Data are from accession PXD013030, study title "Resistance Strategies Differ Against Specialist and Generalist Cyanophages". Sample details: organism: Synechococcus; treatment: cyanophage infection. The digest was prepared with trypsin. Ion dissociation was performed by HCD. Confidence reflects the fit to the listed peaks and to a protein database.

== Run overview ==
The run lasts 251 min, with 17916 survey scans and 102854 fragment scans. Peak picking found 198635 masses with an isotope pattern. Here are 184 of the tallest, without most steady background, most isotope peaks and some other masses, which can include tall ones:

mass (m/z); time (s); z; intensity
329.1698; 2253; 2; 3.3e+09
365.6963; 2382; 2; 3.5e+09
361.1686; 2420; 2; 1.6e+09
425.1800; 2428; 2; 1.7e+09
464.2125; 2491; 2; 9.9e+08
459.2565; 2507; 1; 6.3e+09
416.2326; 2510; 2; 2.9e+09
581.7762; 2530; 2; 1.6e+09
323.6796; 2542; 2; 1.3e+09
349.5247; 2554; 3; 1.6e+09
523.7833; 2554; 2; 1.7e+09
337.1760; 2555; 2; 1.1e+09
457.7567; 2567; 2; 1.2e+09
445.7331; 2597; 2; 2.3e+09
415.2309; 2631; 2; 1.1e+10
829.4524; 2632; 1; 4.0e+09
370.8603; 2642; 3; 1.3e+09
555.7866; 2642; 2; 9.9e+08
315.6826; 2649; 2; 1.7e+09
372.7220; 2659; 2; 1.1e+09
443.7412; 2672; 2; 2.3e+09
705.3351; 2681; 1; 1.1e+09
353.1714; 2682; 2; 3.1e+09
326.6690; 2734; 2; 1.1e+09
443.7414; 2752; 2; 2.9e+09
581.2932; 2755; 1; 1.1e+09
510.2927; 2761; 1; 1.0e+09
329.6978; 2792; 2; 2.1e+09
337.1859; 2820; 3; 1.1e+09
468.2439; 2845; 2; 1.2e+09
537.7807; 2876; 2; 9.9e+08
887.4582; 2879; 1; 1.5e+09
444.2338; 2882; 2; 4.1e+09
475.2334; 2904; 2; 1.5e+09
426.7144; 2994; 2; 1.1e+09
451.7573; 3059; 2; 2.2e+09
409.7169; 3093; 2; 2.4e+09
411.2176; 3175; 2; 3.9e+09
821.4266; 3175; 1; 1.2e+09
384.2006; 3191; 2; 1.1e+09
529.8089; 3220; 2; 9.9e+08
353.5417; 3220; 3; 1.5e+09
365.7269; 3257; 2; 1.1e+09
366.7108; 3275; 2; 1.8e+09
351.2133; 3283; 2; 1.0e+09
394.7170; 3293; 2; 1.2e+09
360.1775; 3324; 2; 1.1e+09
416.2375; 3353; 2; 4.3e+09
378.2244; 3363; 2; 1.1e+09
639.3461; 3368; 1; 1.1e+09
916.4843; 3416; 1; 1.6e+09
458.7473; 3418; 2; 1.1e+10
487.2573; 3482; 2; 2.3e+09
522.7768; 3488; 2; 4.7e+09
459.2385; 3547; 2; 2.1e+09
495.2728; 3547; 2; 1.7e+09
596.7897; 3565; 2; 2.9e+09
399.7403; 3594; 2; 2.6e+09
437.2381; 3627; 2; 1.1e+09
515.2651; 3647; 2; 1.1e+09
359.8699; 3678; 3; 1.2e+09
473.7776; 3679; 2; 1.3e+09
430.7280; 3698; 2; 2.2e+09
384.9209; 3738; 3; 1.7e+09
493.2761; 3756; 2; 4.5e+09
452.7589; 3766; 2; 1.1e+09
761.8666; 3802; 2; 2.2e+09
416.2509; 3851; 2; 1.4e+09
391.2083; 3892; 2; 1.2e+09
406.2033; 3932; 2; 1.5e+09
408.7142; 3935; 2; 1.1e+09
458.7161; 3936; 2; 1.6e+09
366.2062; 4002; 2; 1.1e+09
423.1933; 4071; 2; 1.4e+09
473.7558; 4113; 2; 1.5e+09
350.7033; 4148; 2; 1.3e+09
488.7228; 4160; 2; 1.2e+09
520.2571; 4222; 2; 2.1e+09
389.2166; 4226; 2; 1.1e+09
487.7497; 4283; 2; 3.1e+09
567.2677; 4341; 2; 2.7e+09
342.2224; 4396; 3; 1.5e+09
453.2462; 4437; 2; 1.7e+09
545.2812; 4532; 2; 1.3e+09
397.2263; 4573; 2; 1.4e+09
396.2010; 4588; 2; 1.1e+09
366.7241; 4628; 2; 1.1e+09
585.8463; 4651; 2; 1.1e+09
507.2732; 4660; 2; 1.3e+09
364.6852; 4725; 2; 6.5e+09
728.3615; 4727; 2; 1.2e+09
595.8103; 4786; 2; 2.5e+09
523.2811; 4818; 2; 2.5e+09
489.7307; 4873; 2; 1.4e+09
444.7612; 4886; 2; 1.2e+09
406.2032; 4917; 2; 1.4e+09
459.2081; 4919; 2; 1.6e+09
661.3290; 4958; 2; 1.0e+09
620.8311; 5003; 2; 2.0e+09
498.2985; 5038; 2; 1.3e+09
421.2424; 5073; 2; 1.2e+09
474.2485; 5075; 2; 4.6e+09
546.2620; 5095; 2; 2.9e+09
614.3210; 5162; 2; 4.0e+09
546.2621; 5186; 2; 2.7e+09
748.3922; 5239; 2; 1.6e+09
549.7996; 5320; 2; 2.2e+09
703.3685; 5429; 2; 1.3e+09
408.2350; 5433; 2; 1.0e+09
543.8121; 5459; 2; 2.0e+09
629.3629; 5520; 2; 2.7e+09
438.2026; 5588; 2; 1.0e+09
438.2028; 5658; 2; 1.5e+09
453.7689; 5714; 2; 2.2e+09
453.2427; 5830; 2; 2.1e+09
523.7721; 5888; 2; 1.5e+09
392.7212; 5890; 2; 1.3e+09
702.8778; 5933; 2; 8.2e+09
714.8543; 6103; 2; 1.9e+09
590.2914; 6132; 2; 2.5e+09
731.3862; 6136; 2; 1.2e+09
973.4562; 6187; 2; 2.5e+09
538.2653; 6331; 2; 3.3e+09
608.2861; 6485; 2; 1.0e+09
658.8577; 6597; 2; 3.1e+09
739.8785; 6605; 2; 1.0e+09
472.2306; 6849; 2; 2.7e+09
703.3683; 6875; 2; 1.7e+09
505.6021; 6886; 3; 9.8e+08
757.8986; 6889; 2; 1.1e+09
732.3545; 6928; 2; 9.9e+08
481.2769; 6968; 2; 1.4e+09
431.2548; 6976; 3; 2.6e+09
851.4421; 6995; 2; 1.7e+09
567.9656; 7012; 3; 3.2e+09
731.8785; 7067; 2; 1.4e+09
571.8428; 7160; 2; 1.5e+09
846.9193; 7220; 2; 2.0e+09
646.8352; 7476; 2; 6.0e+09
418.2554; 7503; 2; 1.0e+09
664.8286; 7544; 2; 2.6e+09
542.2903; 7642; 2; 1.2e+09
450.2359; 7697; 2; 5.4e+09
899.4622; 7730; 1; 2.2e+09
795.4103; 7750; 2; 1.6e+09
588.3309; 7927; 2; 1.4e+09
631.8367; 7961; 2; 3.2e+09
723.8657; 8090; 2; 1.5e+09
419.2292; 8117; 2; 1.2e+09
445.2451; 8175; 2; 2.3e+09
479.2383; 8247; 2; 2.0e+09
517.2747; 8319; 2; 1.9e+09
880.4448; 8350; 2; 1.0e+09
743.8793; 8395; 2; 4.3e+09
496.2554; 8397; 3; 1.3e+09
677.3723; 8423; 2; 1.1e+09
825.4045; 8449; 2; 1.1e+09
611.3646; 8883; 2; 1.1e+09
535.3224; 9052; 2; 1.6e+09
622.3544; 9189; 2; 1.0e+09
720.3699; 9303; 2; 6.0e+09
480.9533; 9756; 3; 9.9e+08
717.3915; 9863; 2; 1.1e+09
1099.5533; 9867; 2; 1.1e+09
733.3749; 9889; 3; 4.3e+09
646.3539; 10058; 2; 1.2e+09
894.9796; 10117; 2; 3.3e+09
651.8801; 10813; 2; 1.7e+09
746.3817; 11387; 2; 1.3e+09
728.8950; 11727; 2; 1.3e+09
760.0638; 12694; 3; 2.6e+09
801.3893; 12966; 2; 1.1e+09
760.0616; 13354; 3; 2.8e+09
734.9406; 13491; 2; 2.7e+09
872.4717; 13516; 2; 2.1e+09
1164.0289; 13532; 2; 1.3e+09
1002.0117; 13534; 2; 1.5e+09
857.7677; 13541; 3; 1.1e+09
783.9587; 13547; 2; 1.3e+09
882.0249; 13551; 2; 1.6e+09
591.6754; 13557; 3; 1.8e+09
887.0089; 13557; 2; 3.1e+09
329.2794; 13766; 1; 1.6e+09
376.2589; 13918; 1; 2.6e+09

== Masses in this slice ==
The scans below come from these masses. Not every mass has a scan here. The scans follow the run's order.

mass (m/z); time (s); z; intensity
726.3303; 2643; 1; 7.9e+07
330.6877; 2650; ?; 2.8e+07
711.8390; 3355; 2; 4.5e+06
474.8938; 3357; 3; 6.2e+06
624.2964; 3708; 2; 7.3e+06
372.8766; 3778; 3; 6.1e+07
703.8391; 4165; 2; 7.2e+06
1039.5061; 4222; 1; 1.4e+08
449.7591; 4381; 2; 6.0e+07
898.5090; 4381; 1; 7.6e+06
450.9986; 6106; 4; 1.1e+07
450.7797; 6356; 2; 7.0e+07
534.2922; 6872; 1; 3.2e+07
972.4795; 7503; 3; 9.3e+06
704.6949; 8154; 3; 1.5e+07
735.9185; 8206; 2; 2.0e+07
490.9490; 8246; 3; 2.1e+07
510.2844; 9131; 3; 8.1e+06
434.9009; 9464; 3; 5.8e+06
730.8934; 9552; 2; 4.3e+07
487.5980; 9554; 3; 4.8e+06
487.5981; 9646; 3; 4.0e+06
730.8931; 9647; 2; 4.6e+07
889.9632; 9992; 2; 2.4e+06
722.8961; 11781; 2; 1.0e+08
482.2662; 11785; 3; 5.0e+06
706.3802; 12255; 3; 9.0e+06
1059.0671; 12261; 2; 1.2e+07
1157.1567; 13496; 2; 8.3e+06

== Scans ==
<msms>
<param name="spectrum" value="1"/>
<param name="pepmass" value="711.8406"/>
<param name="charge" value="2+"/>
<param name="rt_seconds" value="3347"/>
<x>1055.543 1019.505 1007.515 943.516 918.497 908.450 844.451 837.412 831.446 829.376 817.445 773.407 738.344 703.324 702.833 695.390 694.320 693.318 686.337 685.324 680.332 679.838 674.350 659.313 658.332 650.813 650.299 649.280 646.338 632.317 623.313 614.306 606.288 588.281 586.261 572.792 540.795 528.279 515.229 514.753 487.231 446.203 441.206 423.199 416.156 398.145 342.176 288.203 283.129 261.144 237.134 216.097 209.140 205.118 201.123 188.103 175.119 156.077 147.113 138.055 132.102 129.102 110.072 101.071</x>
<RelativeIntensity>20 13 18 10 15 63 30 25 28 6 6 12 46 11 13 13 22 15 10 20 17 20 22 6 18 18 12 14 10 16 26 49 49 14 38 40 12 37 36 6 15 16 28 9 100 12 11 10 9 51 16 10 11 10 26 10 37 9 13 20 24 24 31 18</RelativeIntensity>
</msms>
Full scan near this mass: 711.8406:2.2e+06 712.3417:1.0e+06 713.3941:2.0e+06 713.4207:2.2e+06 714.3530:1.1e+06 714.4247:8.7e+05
Sequence: YDHVAVGTGTM[Oxidation]QK, probability 99%
Ion assignments: {"101.071": "imm. Q", "110.072": "imm. H", "129.102": "y1-H2O", "147.113": "y1", "216.097": "int. GTG", "398.145": "b3-H2O", "416.156": "b3", "423.199": "int. DHVA", "487.231": "a4", "515.229": "b4", "540.795": "y11-CH4SO^2", "572.792": "y11^2", "586.261": "b5", "674.350": "y7-CH4SO", "679.838": "precursor-CH4SO^2", "685.324": "b6", "702.833": "precursor-H2O^2", "703.324": "precursor-NH3^2", "738.344": "y7", "837.412": "y8", "844.451": "y9-CH4SO", "908.450": "y9", "943.516": "y10-CH4SO", "1007.515": "y10"}

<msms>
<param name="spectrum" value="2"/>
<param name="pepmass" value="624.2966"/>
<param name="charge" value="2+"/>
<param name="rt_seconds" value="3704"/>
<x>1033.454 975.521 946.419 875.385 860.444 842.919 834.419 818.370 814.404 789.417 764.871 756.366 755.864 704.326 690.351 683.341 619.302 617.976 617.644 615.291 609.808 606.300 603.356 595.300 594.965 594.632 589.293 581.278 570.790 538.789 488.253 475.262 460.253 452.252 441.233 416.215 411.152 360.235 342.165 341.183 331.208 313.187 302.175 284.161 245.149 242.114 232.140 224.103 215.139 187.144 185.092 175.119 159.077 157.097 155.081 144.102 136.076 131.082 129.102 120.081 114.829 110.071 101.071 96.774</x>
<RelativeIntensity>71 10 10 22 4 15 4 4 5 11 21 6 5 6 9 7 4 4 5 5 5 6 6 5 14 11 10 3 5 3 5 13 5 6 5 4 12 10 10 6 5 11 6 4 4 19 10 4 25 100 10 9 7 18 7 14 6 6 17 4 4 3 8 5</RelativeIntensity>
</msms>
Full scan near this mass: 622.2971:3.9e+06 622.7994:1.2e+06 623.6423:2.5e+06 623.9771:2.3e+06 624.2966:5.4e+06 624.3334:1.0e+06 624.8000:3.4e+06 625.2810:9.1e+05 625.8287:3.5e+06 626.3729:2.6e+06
Sequence: TISAGNDEEVGR, probability 99%
Ion assignments: {"129.102": "int. VG-CO", "131.082": "int. SA-CO", "157.097": "int. VG", "159.077": "int. SA", "175.119": "y1", "187.144": "a2", "215.139": "b2", "232.140": "y2", "284.161": "b3-H2O", "331.208": "y3", "460.253": "y4", "589.293": "y5", "615.291": "precursor-H2O^2", "704.326": "y6", "818.370": "y7", "875.385": "y8", "946.419": "y9", "1033.454": "y10"}

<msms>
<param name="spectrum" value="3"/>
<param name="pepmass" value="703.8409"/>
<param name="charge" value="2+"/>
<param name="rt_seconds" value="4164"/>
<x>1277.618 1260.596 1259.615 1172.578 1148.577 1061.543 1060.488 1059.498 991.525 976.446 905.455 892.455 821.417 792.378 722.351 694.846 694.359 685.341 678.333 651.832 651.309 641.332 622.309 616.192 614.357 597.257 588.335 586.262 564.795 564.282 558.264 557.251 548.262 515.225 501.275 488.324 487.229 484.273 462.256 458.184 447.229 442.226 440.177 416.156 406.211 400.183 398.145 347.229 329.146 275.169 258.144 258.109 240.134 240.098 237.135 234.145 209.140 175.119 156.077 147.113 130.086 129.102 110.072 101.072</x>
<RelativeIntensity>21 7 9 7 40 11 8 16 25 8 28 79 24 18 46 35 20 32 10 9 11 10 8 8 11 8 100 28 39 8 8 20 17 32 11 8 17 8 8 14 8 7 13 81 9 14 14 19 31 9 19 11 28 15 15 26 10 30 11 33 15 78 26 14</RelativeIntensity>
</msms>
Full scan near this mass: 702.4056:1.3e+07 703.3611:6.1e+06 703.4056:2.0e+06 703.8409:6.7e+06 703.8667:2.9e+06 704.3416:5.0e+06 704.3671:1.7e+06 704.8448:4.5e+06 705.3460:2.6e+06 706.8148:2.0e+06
Relative to scan 1, the neutral mass is about 16.00 Da lighter. The peaks in common include scan 1's b3, b4, b5 and y1. Moved by the same mass, divided by the ion's charge: scan 1's y7 to 722.351, y8 to 821.417, y9 to 892.455, y10 to 991.525, y11^2 to 564.795.
Sequence: YDHVAVGTGTMQK, probability 99%
Ion assignments: {"101.072": "imm. Q", "110.072": "imm. H", "129.102": "y1-H2O", "130.086": "y1-NH3", "147.113": "y1", "209.140": "int. HV-CO", "237.135": "int. HV", "258.144": "y2-NH3", "275.169": "y2", "398.145": "b3-H2O", "406.211": "y3", "416.156": "b3", "487.229": "a4", "515.225": "b4", "558.264": "a5", "564.282": "y5", "564.795": "y11^2", "586.262": "b5", "622.309": "y12^2", "722.351": "y7", "821.417": "y8", "892.455": "y9", "991.525": "y10"}

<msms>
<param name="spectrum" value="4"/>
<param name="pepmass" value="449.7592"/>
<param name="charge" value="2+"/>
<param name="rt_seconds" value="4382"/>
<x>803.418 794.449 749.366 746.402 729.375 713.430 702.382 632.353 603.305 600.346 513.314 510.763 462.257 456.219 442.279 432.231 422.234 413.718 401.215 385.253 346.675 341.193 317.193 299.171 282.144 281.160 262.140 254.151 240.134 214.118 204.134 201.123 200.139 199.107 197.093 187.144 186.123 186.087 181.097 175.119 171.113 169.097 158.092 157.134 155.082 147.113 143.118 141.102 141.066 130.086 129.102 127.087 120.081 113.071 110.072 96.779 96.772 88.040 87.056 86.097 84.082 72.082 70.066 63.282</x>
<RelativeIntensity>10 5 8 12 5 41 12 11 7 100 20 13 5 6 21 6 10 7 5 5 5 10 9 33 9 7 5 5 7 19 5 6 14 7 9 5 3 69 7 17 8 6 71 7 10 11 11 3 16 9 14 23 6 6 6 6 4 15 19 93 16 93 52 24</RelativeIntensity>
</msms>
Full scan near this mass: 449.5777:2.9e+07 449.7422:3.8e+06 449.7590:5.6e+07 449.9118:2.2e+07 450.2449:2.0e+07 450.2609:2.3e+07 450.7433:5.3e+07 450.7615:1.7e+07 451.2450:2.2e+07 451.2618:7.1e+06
Sequence: NAISAGPIR, probability 99%
Ion assignments: {"70.066": "imm. P", "86.097": "imm. L/I", "87.056": "a1", "127.087": "int. GP-CO", "155.082": "int. GP", "158.092": "a2", "175.119": "y1", "186.087": "b2", "201.123": "int. IS", "281.160": "b3-H2O", "282.144": "b3-NH3", "299.171": "b3", "385.253": "y3", "442.279": "y4", "513.314": "y5", "600.346": "y6", "713.430": "y7"}

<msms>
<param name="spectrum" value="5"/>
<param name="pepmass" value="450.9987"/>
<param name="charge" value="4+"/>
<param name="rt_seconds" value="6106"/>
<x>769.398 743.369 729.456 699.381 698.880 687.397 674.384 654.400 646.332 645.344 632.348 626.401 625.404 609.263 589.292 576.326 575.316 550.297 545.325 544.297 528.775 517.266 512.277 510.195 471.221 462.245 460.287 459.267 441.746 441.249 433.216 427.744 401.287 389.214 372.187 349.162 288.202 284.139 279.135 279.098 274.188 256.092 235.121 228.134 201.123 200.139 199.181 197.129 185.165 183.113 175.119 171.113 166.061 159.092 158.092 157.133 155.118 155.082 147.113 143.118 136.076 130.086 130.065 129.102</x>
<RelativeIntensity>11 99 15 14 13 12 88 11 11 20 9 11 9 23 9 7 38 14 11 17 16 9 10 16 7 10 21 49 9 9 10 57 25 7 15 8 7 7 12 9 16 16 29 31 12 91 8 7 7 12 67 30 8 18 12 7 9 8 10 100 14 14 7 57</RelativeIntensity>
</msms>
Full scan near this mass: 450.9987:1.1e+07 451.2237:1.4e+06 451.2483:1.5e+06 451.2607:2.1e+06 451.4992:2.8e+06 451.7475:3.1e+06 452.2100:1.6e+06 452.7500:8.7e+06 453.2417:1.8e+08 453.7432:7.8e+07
Sequence: GIPHNLLNAKPENVER, probability 85%
Ion assignments: {"143.118": "a2", "158.092": "y1-NH3", "171.113": "b2", "175.119": "y1", "349.162": "int. PHN", "372.187": "y6^2", "462.245": "int. IPHN", "528.775": "y9^2", "544.297": "y14^3", "632.348": "b6", "698.880": "y12^2", "699.381": "y12^2 13C", "743.369": "y6"}

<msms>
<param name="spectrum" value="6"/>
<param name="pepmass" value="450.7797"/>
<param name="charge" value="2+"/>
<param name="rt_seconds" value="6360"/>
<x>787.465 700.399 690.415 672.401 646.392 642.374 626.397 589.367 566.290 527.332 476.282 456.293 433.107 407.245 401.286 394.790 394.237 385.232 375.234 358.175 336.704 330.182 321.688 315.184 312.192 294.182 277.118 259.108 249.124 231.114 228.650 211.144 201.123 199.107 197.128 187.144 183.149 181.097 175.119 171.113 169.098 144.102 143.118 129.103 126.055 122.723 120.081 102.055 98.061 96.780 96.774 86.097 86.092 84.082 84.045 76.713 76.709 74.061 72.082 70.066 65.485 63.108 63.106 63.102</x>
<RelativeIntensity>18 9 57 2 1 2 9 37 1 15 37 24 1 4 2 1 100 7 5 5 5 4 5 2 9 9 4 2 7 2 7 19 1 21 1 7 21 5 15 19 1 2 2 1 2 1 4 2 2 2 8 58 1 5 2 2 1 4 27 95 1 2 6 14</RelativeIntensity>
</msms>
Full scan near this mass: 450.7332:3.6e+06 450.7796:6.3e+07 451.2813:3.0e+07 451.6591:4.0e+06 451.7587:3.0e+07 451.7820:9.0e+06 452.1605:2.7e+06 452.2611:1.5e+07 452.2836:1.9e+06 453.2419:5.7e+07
Sequence: LPTLTTVR, probability 99%
Ion assignments: {"70.066": "imm. P", "72.082": "imm. V", "74.061": "imm. T", "86.097": "imm. L/I", "171.113": "int. PT-CO", "175.119": "y1", "181.097": "int. PT-H2O", "183.149": "a2", "199.107": "int. PT", "201.123": "int. TV", "211.144": "b2", "294.182": "b3-H2O", "312.192": "b3", "336.704": "y6-H2O^2", "375.234": "y3", "385.232": "y7-H2O^2", "394.237": "y7^2", "476.282": "y4", "589.367": "y5", "672.401": "y6-H2O", "690.415": "y6", "787.465": "y7"}

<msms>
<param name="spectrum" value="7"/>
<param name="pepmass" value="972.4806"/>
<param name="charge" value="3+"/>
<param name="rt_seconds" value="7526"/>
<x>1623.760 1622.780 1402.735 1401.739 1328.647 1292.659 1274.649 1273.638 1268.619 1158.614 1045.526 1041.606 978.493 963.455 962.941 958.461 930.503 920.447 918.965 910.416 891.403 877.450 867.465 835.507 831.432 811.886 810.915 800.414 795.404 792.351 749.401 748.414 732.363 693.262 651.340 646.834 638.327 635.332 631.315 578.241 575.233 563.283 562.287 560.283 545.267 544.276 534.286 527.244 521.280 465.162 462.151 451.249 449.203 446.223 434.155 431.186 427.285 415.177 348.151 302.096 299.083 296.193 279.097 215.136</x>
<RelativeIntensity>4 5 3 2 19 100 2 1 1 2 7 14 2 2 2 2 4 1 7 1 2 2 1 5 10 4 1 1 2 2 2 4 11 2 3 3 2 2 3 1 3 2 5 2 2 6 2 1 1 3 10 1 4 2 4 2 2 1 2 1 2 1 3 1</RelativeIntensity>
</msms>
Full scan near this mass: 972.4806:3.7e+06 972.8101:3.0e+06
Sequence: TSLTEAVAAADSQ[Deamidated]GRYLSNTELNAAFGR with an M+1 precursor, probability 35%; alternatively TSLTEAVAAADSQGRYLSN[Deamidated]TELNAAFGR with an M+1 precursor, probability 10%
Ion assignments (best match): {"521.280": "y5", "635.332": "y6", "638.327": "y12-NH3^2", "646.834": "y12^2", "748.414": "y7", "811.886": "b16^2", "877.450": "y8", "978.493": "y9", "1268.619": "b25^2", "1274.649": "y12-H2O", "1292.659": "y12", "1622.780": "b16"}

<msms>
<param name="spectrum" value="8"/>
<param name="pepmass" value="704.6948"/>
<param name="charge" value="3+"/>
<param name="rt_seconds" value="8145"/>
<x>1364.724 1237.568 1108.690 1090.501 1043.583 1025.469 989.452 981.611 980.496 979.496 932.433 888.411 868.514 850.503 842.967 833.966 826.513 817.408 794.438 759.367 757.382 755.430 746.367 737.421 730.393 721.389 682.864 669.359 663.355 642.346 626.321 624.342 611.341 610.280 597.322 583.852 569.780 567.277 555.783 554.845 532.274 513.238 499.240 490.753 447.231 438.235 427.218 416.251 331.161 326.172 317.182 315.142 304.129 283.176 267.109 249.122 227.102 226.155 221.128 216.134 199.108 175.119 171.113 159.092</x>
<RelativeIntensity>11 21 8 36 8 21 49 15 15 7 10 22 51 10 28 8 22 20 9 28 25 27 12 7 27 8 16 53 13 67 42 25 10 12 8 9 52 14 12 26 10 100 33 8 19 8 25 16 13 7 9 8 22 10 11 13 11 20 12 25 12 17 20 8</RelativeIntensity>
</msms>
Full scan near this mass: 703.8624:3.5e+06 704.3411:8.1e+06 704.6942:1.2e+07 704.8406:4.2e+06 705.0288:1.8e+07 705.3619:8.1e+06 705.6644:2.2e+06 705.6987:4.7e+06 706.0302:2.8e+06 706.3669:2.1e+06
Sequence: KLGFSDSQ[Deamidated]IGFLVGEDELR with an M+1 precursor, probability 35%
Ion assignments: {"175.119": "y1", "331.161": "y5^2", "532.274": "y4", "624.342": "y11^2", "817.408": "y7"}

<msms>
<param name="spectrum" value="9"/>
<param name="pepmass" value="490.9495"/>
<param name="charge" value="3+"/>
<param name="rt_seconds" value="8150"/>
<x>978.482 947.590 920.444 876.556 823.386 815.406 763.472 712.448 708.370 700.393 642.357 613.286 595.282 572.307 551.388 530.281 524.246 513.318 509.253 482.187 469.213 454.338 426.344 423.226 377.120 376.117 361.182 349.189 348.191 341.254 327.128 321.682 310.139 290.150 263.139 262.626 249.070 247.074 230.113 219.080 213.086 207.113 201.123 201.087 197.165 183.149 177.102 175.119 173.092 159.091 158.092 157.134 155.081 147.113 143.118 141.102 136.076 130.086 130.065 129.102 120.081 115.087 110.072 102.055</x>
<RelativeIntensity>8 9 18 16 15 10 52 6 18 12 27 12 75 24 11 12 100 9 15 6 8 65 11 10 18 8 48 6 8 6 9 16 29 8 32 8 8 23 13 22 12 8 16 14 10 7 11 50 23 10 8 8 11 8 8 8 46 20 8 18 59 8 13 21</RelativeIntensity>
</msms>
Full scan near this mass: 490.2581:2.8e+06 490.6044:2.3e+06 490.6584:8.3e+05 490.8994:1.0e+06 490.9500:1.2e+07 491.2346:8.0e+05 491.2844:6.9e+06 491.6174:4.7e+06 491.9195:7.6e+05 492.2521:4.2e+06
Sequence: KLVIPPDLAYGER, probability 99%
Ion assignments: {"102.055": "imm. E", "136.076": "imm. Y", "158.092": "y1-NH3", "175.119": "y1", "213.086": "int. PD", "262.626": "y4^2", "310.139": "int. PPD", "341.254": "b3", "348.191": "int. LAY", "361.182": "y3", "423.226": "int. IPPD", "426.344": "a4", "454.338": "b4", "509.253": "y9^2", "524.246": "y4", "551.388": "b5", "595.282": "y5", "708.370": "y6", "763.472": "b7", "823.386": "y7", "876.556": "b8", "920.444": "y8", "947.590": "b9"}

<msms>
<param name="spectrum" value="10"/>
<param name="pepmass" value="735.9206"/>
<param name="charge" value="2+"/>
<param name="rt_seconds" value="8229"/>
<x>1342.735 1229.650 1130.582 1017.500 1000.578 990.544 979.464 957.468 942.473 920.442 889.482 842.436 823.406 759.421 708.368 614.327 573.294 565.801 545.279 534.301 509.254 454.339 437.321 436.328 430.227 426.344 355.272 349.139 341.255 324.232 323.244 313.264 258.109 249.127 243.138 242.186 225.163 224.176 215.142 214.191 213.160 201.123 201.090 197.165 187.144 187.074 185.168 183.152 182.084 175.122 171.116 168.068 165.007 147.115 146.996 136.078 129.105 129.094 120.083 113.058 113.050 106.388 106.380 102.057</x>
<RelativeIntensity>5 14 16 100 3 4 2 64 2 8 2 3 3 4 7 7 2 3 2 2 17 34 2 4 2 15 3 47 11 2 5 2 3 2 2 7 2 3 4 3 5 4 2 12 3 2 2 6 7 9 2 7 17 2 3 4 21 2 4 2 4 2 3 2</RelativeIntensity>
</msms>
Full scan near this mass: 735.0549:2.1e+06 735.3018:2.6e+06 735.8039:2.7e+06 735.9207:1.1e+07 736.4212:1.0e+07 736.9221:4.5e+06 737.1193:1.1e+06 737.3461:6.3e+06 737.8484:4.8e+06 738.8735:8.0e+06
The same neutral mass as scan 9, at another charge. The peaks in common include scan 9's b3, b4, y6, y8 and y9^2.
Sequence: KLVIPPDLAYGER, probability 99%
Ion assignments: {"136.078": "imm. Y", "213.160": "int. LV", "214.191": "a2", "224.176": "b2-H2O", "242.186": "b2", "323.244": "b3-H2O", "324.232": "b3-NH3", "341.255": "b3", "426.344": "a4", "436.328": "b4-H2O", "454.339": "b4", "509.254": "y9^2", "565.801": "y10^2", "708.368": "y6", "920.442": "y8", "1017.500": "y9", "1130.582": "y10", "1229.650": "y11", "1342.735": "y12"}

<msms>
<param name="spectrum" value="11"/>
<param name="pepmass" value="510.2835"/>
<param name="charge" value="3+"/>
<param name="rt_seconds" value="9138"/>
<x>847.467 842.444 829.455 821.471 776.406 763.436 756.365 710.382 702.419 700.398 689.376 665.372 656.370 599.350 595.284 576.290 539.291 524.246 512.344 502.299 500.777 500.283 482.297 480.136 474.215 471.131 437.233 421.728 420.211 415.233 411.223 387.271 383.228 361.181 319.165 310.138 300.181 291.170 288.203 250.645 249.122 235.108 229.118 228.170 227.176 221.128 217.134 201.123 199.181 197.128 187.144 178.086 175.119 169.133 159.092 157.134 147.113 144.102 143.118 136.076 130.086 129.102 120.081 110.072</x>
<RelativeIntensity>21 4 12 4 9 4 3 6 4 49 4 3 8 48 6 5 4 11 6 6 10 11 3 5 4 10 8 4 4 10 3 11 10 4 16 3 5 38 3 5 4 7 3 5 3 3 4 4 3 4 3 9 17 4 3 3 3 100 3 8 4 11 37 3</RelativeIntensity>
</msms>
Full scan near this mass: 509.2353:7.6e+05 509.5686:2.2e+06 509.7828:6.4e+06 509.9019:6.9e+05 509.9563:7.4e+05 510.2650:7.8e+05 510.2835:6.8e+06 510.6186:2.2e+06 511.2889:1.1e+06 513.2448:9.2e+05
Sequence: none found

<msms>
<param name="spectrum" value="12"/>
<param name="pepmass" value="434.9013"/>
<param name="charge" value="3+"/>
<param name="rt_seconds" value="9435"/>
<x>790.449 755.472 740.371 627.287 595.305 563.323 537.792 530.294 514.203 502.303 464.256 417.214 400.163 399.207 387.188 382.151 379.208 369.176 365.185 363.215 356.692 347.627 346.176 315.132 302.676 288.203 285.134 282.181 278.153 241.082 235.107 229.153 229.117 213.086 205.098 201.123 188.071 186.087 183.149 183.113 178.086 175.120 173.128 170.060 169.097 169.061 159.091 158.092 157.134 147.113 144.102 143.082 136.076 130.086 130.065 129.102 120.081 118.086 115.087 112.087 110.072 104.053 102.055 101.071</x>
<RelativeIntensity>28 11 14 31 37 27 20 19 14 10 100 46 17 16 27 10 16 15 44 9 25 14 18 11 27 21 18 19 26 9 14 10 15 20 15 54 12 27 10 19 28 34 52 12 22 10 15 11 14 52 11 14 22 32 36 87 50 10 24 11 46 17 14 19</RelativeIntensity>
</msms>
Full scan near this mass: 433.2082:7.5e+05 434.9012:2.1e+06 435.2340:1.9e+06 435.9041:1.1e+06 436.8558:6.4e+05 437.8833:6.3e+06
Sequence: LDFHNIVVSMK, probability 99%
Ion assignments: {"104.053": "imm. M", "110.072": "imm. H", "120.081": "imm. F", "129.102": "y1-H2O", "130.086": "y1-NH3", "147.113": "y1", "201.123": "a2", "229.117": "b2", "278.153": "y2", "365.185": "y3", "400.163": "int. DFH", "417.214": "int. VVSM", "464.256": "y4", "514.203": "int. DFHN", "537.792": "y9^2", "563.323": "y5", "595.305": "y10^2", "627.287": "b5", "740.371": "b6", "790.449": "y7"}

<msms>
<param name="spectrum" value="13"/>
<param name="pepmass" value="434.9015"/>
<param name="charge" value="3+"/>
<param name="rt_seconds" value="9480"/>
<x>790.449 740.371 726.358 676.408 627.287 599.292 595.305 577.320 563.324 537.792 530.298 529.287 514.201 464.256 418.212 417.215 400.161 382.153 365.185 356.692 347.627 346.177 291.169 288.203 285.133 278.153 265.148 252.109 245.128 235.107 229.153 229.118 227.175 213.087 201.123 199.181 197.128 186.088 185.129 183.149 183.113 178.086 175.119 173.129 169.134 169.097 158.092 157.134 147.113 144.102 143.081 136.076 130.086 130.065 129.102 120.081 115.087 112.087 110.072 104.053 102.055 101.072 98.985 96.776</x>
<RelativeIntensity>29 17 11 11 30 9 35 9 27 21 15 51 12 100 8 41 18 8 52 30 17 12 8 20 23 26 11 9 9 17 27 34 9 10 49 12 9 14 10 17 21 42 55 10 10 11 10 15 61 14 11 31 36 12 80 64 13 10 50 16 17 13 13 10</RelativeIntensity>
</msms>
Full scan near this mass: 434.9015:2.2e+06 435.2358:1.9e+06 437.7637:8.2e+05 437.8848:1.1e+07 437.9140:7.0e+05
Same precursor as scan 12. Shared peaks include that scan's y1, y2, y3, y4, y5, y7, y9^2 and y10^2.
Sequence: LDFHNIVVSMK, probability 99%
Ion assignments: {"104.053": "imm. M", "110.072": "imm. H", "120.081": "imm. F", "129.102": "y1-H2O", "130.086": "y1-NH3", "147.113": "y1", "201.123": "a2", "229.118": "b2", "252.109": "int. HN", "278.153": "y2", "285.133": "int. FH", "365.185": "y3", "400.161": "int. DFH", "417.215": "int. VVSM", "464.256": "y4", "514.201": "int. DFHN", "537.792": "y9^2", "563.324": "y5", "595.305": "y10^2", "599.292": "a5", "627.287": "b5", "676.408": "y6", "740.371": "b6", "790.449": "y7"}

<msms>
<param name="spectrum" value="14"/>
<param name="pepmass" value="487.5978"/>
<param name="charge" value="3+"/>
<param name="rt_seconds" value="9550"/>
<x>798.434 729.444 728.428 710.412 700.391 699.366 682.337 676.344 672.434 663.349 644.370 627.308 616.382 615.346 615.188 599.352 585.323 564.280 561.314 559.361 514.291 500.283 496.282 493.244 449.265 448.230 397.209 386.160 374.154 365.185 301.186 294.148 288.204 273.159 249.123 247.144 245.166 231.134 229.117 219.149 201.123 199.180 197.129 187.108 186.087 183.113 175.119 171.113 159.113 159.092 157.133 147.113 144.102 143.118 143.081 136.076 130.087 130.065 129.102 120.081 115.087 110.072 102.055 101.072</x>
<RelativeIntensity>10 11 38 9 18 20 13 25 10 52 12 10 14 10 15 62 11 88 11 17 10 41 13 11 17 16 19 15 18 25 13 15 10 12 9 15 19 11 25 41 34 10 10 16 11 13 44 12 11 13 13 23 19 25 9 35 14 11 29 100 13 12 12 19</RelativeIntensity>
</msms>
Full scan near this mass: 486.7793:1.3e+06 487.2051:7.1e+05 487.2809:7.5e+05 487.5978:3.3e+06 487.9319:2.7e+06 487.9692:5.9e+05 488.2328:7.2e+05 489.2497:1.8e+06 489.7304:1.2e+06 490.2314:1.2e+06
Sequence: LDVSVANVVAQAM[Oxidation]K, probability 99%
Ion assignments: {"101.072": "imm. Q", "129.102": "y1-H2O", "130.087": "y1-NH3", "147.113": "y1", "201.123": "a2", "229.117": "b2", "294.148": "y2", "301.186": "y3-CH4SO", "365.185": "y3", "397.209": "b4-H2O", "493.244": "y4", "500.283": "y5-CH4SO", "514.291": "b5", "564.280": "y5", "585.323": "b6", "599.352": "y6-CH4SO", "663.349": "y6", "682.337": "b7-NH3", "699.366": "b7", "798.434": "b8"}

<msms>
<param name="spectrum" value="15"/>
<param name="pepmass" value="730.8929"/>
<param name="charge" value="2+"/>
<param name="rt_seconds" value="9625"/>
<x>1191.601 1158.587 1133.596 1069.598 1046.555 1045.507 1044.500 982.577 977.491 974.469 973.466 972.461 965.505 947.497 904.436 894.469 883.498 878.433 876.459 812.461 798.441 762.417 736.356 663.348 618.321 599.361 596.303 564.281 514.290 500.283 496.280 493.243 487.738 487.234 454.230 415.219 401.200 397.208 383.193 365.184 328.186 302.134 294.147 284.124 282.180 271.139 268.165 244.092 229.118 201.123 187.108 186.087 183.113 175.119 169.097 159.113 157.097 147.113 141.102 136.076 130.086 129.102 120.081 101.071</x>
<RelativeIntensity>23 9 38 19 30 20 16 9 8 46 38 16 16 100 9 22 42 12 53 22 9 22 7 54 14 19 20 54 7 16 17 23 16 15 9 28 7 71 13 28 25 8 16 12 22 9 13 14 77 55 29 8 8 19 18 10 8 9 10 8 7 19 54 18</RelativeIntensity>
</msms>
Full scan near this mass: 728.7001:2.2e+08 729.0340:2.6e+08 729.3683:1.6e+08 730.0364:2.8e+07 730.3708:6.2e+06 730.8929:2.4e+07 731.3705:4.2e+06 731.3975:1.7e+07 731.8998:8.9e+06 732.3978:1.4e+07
Same neutral mass as scan 14, in a different charge state. Shared peaks include scan 14's b5, b8, y1, y2, y3, y4, y5 and y6.
Sequence: LDVSVANVVAQAM[Oxidation]K, probability 99%
Ion assignments: {"101.071": "imm. Q", "129.102": "y1-H2O", "130.086": "y1-NH3", "147.113": "y1", "159.113": "int. VS-CO", "169.097": "int. VS-H2O", "186.087": "int. AN", "187.108": "int. VS", "201.123": "a2", "229.118": "b2", "271.139": "int. AQA", "284.124": "int. DVS-H2O", "294.147": "y2", "302.134": "int. DVS", "328.186": "b3", "365.184": "y3", "397.208": "b4-H2O", "401.200": "int. DVSV", "415.219": "b4", "493.243": "y4", "496.280": "b5-H2O", "500.283": "y5-CH4SO", "514.290": "b5", "564.281": "y5", "663.348": "y6", "762.417": "y7", "798.441": "b8", "812.461": "y8-CH4SO", "876.459": "y8", "883.498": "y9-CH4SO", "947.497": "y9", "1069.598": "y11-CH4SO", "1133.596": "y11"}

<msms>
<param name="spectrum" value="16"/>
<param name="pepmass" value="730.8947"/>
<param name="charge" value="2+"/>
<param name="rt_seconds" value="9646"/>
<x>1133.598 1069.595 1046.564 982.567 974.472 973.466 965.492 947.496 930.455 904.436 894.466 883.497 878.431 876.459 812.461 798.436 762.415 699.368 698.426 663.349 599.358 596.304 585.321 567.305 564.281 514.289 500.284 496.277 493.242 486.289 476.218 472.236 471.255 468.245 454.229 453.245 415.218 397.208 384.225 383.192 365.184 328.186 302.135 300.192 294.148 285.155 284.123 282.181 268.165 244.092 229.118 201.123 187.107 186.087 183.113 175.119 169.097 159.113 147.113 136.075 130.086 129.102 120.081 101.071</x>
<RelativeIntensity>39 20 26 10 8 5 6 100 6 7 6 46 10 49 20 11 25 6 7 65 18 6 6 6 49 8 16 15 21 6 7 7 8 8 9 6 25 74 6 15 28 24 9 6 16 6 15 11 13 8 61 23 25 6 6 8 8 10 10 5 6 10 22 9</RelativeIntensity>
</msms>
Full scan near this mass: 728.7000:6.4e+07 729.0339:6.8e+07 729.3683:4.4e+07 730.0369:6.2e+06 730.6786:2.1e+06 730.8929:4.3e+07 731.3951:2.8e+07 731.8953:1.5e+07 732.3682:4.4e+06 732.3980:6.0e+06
Same neutral mass as scan 14, at another charge, but 2 min later. The peaks in common include scan 14's b7, b8, y1, y2, y3, y4, y5 and y6.
Sequence: LDVSVANVVAQAM[Oxidation]K, probability 99%
Ion assignments: {"101.071": "imm. Q", "129.102": "y1-H2O", "130.086": "y1-NH3", "147.113": "y1", "159.113": "int. VS-CO", "169.097": "int. VS-H2O", "186.087": "int. AN", "187.107": "int. VS", "201.123": "a2", "229.118": "b2", "284.123": "int. DVS-H2O", "285.155": "int. VAN", "294.148": "y2", "300.192": "a3", "302.135": "int. DVS", "328.186": "b3", "365.184": "y3", "384.225": "int. VANV", "397.208": "b4-H2O", "415.218": "b4", "476.218": "y4-NH3", "486.289": "a5", "493.242": "y4", "496.277": "b5-H2O", "500.284": "y5-CH4SO", "514.289": "b5", "564.281": "y5", "567.305": "y11^2", "585.321": "b6", "663.349": "y6", "699.368": "b7", "762.415": "y7", "798.436": "b8", "812.461": "y8-CH4SO", "876.459": "y8", "883.497": "y9-CH4SO", "947.496": "y9", "982.567": "y10-CH4SO", "1046.564": "y10", "1069.595": "y11-CH4SO", "1133.598": "y11"}

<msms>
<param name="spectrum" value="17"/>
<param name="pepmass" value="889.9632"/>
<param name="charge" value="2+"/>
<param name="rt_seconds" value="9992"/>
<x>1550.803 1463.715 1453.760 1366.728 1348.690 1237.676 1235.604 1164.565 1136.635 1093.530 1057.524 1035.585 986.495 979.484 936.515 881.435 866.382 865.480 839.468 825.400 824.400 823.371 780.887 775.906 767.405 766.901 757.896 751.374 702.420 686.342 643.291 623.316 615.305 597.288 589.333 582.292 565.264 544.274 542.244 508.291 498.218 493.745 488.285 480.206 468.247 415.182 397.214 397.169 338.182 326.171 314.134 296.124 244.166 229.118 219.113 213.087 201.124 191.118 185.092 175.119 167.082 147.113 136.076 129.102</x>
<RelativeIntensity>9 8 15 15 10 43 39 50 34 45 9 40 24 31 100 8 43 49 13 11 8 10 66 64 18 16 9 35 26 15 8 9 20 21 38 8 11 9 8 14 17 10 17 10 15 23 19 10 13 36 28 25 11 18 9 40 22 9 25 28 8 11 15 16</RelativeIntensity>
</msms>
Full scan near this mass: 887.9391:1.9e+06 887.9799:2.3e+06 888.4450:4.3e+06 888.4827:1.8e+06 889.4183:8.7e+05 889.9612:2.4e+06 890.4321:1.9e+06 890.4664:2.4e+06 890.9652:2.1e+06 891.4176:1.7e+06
Sequence: IDPSETTVAYITGNGLK, probability 99%
Ion assignments: {"129.102": "y1-H2O", "136.076": "imm. Y", "147.113": "y1", "167.082": "int. PS-H2O", "185.092": "int. PS", "201.124": "a2", "213.087": "int. DP", "229.118": "b2", "296.124": "int. PSE-H2O", "314.134": "int. PSE", "326.171": "b3", "415.182": "int. PSET", "488.285": "y5", "542.244": "b5", "589.333": "y6", "643.291": "b6", "702.420": "y7", "766.901": "y15-H2O^2", "767.405": "y15-NH3^2", "775.906": "y15^2", "825.400": "b8-H2O", "865.480": "y8", "881.435": "precursor-NH3^2", "936.515": "y9", "1035.585": "y10", "1136.635": "y11", "1237.676": "y12", "1366.728": "y13", "1453.760": "y14", "1550.803": "y15"}

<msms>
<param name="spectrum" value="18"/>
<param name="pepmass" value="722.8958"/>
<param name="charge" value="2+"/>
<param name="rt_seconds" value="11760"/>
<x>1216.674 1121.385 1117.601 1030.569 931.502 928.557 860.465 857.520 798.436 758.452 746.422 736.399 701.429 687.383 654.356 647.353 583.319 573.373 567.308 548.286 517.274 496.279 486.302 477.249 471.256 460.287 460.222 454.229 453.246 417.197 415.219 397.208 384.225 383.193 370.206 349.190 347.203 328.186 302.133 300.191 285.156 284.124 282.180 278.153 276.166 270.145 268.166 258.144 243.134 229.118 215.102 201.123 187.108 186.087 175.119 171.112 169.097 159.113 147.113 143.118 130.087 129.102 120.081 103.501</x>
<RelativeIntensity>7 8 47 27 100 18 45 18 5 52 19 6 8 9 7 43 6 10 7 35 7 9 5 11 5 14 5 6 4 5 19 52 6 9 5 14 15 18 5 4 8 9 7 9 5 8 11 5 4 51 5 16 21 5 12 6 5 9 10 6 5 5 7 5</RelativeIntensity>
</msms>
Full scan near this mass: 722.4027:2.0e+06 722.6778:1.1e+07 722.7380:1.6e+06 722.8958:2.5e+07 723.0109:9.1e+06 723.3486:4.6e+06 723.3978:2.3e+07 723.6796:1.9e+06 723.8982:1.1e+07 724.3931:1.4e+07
Relative to scan 15, this peptide measures about 15.99 Da lighter. The peaks in common include scan 15's b2, b3, b4, b8 and y1. Moved by the same mass: scan 15's y2 to 278.153, y3 to 349.190, y4 to 477.249, y5 to 548.286, y6 to 647.353.
Sequence: LDVSVANVVAQAMK, probability 99%
Ion assignments: {"129.102": "y1-H2O", "130.087": "y1-NH3", "143.118": "int. VA-CO", "147.113": "y1", "159.113": "int. VS-CO", "169.097": "int. VS-H2O", "171.112": "int. VA", "186.087": "int. AN", "187.108": "int. VS", "201.123": "a2", "215.102": "int. DV", "229.118": "b2", "258.144": "int. SVA", "278.153": "y2", "284.124": "int. DVS-H2O", "285.156": "int. VAN", "300.191": "a3", "302.133": "int. DVS", "328.186": "b3", "349.190": "y3", "370.206": "int. VAQA", "384.225": "int. VANV", "397.208": "b4-H2O", "415.219": "b4", "460.222": "y4-NH3", "477.249": "y4", "496.279": "b5-H2O", "548.286": "y5", "567.308": "b6-H2O", "647.353": "y6", "746.422": "y7", "798.436": "b8", "860.465": "y8", "931.502": "y9", "1030.569": "y10", "1117.601": "y11", "1216.674": "y12"}

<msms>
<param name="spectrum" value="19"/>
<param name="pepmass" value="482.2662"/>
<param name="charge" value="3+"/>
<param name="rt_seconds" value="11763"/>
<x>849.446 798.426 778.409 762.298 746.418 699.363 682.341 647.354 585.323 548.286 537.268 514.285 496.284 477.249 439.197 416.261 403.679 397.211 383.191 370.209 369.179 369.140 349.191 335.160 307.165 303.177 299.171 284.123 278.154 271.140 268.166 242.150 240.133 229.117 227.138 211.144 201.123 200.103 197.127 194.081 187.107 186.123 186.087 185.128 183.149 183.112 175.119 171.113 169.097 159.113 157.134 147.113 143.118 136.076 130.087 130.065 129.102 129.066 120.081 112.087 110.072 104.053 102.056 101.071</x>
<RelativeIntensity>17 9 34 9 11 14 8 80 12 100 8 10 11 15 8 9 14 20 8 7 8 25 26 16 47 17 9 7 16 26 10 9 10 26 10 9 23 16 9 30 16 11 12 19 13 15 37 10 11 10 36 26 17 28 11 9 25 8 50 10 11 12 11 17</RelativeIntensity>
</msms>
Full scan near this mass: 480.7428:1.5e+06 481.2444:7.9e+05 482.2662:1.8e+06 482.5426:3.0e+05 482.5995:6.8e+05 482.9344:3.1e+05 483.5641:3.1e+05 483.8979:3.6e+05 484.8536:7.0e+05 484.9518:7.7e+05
Same neutral mass as scan 18, in a different charge state and at about the same time. Shared peaks include that scan's b8, y1, y2, y3, y4, y5, y6 and y7.
Sequence: LDVSVANVVAQAMK, probability 99%
Ion assignments: {"101.071": "imm. Q", "104.053": "imm. M", "129.102": "y1-H2O", "130.087": "y1-NH3", "147.113": "y1", "201.123": "a2", "229.117": "b2", "271.140": "int. AQA", "278.154": "y2", "299.171": "int. VAQ", "349.191": "y3", "370.209": "int. VAQA", "397.211": "b4-H2O", "477.249": "y4", "496.284": "b5-H2O", "514.285": "b5", "548.286": "y5", "585.323": "b6", "647.354": "y6", "682.341": "b7-NH3", "699.363": "b7", "746.418": "y7", "798.426": "b8"}

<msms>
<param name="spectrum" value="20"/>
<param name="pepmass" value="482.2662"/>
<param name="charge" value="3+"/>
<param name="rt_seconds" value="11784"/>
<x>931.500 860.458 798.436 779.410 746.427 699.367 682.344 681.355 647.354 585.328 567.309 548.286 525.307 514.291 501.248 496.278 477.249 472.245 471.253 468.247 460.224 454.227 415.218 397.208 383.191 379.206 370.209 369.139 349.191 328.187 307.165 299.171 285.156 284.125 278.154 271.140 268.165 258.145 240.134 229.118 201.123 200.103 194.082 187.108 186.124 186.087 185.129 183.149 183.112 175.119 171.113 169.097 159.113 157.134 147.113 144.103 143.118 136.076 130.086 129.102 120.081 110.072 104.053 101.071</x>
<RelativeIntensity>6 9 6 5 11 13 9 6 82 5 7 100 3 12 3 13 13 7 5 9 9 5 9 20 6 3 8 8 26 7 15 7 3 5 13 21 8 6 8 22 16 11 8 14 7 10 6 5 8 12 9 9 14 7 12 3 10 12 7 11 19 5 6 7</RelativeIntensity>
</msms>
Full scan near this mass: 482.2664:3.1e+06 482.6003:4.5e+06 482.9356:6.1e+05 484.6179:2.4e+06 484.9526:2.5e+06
The same precursor as scan 19 and at about the same time. Shared peaks include that scan's b8, y1, y2, y3, y4, y5, y6 and y7.
Sequence: LDVSVANVVAQAMK, probability 99%
Ion assignments: {"101.071": "imm. Q", "104.053": "imm. M", "129.102": "y1-H2O", "130.086": "y1-NH3", "143.118": "int. VA-CO", "147.113": "y1", "159.113": "int. VS-CO", "169.097": "int. VS-H2O", "171.113": "int. VA", "186.087": "int. AN", "187.108": "int. VS", "200.103": "int. AQ", "201.123": "a2", "229.118": "b2", "240.134": "int. SVA-H2O", "258.145": "int. SVA", "271.140": "int. AQA", "278.154": "y2", "285.156": "int. VAN", "299.171": "int. VAQ", "328.187": "b3", "349.191": "y3", "370.209": "int. VAQA", "397.208": "b4-H2O", "415.218": "b4", "460.224": "y4-NH3", "477.249": "y4", "496.278": "b5-H2O", "514.291": "b5", "548.286": "y5", "567.309": "b6-H2O", "585.328": "b6", "647.354": "y6", "681.355": "b7-H2O", "682.344": "b7-NH3", "699.367": "b7", "746.427": "y7", "798.436": "b8", "860.458": "y8", "931.500": "y9"}

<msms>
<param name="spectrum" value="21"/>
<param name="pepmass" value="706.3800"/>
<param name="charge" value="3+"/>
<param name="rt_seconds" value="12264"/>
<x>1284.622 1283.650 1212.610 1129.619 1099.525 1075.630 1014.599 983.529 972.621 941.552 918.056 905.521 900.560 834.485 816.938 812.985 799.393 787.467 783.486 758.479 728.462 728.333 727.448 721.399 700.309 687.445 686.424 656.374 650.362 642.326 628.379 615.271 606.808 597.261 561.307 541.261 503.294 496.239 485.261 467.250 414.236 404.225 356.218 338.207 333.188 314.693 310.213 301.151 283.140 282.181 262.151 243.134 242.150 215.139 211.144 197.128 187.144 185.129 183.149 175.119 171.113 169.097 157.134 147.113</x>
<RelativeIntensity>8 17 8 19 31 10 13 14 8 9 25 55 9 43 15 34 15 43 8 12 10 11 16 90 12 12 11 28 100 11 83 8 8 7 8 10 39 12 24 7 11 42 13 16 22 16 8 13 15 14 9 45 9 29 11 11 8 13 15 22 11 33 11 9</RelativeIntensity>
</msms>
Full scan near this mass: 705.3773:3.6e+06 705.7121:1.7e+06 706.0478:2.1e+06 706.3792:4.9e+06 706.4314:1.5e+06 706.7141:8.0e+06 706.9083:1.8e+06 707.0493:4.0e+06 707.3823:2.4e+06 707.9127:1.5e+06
Sequence: ELIEPTSGNTGIALAFVAASR, probability 99%
Ion assignments: {"157.134": "int. IA-CO", "171.113": "int. GI", "175.119": "y1", "185.129": "int. IA", "215.139": "a2", "242.150": "int. GIA", "243.134": "b2", "262.151": "y2", "333.188": "y3", "338.207": "b3-H2O", "356.218": "b3", "404.225": "y4", "467.250": "b4-H2O", "485.261": "b4", "503.294": "y5", "650.362": "y6", "721.399": "y7", "816.938": "y17^2", "834.485": "y8", "905.521": "y9", "1075.630": "y11", "1099.525": "b11", "1212.610": "b12", "1283.650": "b13"}

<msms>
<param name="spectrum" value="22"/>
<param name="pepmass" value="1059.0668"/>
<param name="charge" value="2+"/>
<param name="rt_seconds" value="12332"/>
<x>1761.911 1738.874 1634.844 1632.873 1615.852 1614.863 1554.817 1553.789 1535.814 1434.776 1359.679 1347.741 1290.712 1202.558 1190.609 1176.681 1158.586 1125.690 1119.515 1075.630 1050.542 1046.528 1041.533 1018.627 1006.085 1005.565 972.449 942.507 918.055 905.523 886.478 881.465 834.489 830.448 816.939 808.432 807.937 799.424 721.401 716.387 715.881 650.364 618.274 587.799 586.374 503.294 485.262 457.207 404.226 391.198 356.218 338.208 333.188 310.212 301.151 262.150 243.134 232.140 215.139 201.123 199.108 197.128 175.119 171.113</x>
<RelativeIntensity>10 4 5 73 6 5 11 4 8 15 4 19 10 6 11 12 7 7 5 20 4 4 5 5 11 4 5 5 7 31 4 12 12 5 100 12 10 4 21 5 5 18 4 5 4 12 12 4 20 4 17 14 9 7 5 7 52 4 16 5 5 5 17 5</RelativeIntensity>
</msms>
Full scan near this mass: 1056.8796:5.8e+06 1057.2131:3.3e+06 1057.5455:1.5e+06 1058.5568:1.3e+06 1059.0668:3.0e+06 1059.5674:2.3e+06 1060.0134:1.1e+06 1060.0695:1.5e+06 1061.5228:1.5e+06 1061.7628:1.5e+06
Same neutral mass as scan 21, in a different charge state. Recurring here: scan 21's y4, y5, y6, y7, y8, y9, y11 and y17^2.
Sequence: ELIEPTSGNTGIALAFVAASR, probability 99%
Ion assignments: {"171.113": "int. GI", "175.119": "y1", "199.108": "int. PT", "215.139": "a2", "243.134": "b2", "262.150": "y2", "333.188": "y3", "338.208": "b3-H2O", "356.218": "b3", "404.226": "y4", "457.207": "int. PTSGN", "485.262": "b4", "503.294": "y5", "650.364": "y6", "721.401": "y7", "807.937": "y17-H2O^2", "808.432": "y17-NH3^2", "816.939": "y17^2", "834.489": "y8", "881.465": "y18^2", "905.523": "y9", "1050.542": "precursor-NH3^2", "1075.630": "y11", "1176.681": "y12", "1290.712": "y13", "1347.741": "y14", "1434.776": "y15", "1535.814": "y16", "1615.852": "y17-NH3", "1632.873": "y17", "1761.911": "y18"}

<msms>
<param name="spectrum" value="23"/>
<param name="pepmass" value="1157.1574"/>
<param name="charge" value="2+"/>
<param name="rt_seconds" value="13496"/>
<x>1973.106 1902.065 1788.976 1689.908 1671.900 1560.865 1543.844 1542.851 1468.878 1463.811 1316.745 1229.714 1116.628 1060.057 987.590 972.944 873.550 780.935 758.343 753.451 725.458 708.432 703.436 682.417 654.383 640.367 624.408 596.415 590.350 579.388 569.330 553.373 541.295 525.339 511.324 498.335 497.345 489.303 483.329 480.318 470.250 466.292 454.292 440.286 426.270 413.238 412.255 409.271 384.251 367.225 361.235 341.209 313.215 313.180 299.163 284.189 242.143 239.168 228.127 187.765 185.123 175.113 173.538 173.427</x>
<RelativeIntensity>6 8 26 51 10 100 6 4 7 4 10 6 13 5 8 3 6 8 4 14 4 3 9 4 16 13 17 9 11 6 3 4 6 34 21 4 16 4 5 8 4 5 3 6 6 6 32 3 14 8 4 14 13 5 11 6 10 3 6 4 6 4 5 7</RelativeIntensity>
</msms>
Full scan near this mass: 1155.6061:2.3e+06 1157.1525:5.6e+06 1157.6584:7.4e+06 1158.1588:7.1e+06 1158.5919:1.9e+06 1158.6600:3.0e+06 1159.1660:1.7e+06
Sequence: not identified

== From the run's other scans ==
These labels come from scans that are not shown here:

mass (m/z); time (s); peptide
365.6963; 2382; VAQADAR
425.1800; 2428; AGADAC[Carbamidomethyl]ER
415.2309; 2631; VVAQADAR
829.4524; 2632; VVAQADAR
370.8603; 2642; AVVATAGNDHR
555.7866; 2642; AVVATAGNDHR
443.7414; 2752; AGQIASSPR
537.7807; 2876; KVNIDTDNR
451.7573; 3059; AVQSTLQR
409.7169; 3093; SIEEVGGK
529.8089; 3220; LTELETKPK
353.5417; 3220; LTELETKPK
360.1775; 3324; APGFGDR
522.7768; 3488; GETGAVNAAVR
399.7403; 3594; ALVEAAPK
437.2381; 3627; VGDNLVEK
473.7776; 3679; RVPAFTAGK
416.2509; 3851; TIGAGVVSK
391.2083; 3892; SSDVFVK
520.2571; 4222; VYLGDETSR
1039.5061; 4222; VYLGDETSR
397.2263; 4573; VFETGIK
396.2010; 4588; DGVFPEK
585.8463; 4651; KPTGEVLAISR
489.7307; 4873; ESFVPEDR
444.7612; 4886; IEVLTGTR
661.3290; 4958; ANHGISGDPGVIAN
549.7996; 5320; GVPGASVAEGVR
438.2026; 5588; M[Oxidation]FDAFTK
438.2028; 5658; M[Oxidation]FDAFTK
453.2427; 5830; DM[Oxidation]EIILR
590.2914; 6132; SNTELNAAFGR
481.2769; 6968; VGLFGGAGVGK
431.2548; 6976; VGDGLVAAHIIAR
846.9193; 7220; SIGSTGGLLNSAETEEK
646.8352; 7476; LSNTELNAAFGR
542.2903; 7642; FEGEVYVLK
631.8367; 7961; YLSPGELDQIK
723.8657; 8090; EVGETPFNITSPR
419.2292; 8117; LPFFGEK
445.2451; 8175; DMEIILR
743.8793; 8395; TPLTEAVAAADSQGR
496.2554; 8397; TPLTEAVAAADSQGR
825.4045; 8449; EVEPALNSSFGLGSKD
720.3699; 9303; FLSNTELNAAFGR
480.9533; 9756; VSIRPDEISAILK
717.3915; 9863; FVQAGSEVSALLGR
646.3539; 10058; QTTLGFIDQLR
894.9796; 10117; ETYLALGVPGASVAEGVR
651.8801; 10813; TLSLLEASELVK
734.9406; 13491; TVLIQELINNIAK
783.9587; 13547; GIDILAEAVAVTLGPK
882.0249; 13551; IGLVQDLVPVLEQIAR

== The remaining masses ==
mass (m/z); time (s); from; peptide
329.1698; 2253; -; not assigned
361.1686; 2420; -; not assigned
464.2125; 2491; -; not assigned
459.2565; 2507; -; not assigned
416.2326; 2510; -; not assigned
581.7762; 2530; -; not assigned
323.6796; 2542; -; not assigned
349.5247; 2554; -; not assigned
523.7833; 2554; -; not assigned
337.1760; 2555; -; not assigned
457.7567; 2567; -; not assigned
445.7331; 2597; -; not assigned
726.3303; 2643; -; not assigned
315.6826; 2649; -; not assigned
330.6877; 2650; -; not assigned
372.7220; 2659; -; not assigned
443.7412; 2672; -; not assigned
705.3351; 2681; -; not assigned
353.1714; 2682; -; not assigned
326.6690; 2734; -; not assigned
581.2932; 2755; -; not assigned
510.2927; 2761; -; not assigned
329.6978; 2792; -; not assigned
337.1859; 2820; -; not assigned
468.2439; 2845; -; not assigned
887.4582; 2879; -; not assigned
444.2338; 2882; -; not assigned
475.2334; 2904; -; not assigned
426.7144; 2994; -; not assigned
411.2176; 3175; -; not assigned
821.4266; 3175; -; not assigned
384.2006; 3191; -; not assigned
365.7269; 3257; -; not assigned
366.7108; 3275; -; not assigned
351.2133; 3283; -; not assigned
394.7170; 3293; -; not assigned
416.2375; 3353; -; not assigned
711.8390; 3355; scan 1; YDHVAVGTGTM[Oxidation]QK
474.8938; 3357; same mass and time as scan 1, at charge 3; YDHVAVGTGTM[Oxidation]QK
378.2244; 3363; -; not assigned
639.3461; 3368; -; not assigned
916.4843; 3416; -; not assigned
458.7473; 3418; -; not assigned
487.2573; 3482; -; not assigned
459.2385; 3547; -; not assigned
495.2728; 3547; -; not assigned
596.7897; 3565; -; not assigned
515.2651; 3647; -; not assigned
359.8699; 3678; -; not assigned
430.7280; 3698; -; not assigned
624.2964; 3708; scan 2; TISAGNDEEVGR
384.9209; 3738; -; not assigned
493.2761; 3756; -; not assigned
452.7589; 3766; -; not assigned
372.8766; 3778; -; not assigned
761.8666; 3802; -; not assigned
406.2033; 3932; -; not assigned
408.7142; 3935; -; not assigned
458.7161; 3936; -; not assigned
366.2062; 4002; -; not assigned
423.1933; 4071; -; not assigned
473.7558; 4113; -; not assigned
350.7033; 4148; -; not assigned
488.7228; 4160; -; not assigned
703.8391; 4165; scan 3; YDHVAVGTGTMQK
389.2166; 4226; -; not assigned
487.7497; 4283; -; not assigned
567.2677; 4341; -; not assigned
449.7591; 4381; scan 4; NAISAGPIR
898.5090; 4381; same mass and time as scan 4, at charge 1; NAISAGPIR
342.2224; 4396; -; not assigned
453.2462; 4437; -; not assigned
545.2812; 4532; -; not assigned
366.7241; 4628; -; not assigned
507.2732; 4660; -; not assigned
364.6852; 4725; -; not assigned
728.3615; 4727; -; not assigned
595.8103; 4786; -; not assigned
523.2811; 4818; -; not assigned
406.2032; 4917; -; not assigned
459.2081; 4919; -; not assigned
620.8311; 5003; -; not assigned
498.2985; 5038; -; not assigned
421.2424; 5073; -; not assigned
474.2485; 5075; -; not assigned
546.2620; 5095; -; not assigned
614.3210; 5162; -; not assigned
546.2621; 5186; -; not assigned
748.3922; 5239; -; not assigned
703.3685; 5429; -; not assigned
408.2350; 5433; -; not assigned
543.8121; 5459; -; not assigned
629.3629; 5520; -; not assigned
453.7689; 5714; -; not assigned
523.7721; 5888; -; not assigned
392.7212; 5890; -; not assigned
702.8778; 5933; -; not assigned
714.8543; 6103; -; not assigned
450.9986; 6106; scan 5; GIPHNLLNAKPENVER
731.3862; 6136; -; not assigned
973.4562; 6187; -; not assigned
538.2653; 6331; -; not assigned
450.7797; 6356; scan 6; LPTLTTVR
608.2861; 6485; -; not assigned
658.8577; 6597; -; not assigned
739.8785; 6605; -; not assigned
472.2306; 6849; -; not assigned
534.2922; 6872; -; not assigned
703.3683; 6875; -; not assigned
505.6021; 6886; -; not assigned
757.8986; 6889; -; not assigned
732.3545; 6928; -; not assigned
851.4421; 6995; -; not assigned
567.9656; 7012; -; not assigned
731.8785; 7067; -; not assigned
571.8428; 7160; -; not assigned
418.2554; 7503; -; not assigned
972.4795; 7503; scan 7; TSLTEAVAAADSQ[Deamidated]GRYLSNTELNAAFGR with an M+1 precursor (only a guess)
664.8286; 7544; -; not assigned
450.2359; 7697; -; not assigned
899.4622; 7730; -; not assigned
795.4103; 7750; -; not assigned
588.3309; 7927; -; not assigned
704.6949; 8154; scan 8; KLGFSDSQ[Deamidated]IGFLVGEDELR with an M+1 precursor (only a guess)
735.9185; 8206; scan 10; KLVIPPDLAYGER
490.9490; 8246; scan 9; KLVIPPDLAYGER
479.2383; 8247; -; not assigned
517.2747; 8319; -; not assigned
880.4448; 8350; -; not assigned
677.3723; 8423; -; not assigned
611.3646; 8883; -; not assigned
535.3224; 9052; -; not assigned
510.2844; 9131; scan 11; not assigned
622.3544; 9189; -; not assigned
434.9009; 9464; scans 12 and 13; LDFHNIVVSMK
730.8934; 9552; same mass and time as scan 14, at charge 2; LDVSVANVVAQAM[Oxidation]K
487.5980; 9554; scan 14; LDVSVANVVAQAM[Oxidation]K
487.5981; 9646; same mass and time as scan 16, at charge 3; LDVSVANVVAQAM[Oxidation]K
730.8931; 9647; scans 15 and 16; LDVSVANVVAQAM[Oxidation]K
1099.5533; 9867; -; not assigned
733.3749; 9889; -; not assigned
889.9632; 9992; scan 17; IDPSETTVAYITGNGLK
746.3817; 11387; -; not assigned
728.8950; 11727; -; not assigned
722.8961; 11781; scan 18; LDVSVANVVAQAMK
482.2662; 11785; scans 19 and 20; LDVSVANVVAQAMK
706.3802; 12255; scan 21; ELIEPTSGNTGIALAFVAASR
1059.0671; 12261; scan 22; ELIEPTSGNTGIALAFVAASR
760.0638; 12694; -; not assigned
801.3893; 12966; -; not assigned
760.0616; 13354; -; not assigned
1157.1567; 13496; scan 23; not assigned
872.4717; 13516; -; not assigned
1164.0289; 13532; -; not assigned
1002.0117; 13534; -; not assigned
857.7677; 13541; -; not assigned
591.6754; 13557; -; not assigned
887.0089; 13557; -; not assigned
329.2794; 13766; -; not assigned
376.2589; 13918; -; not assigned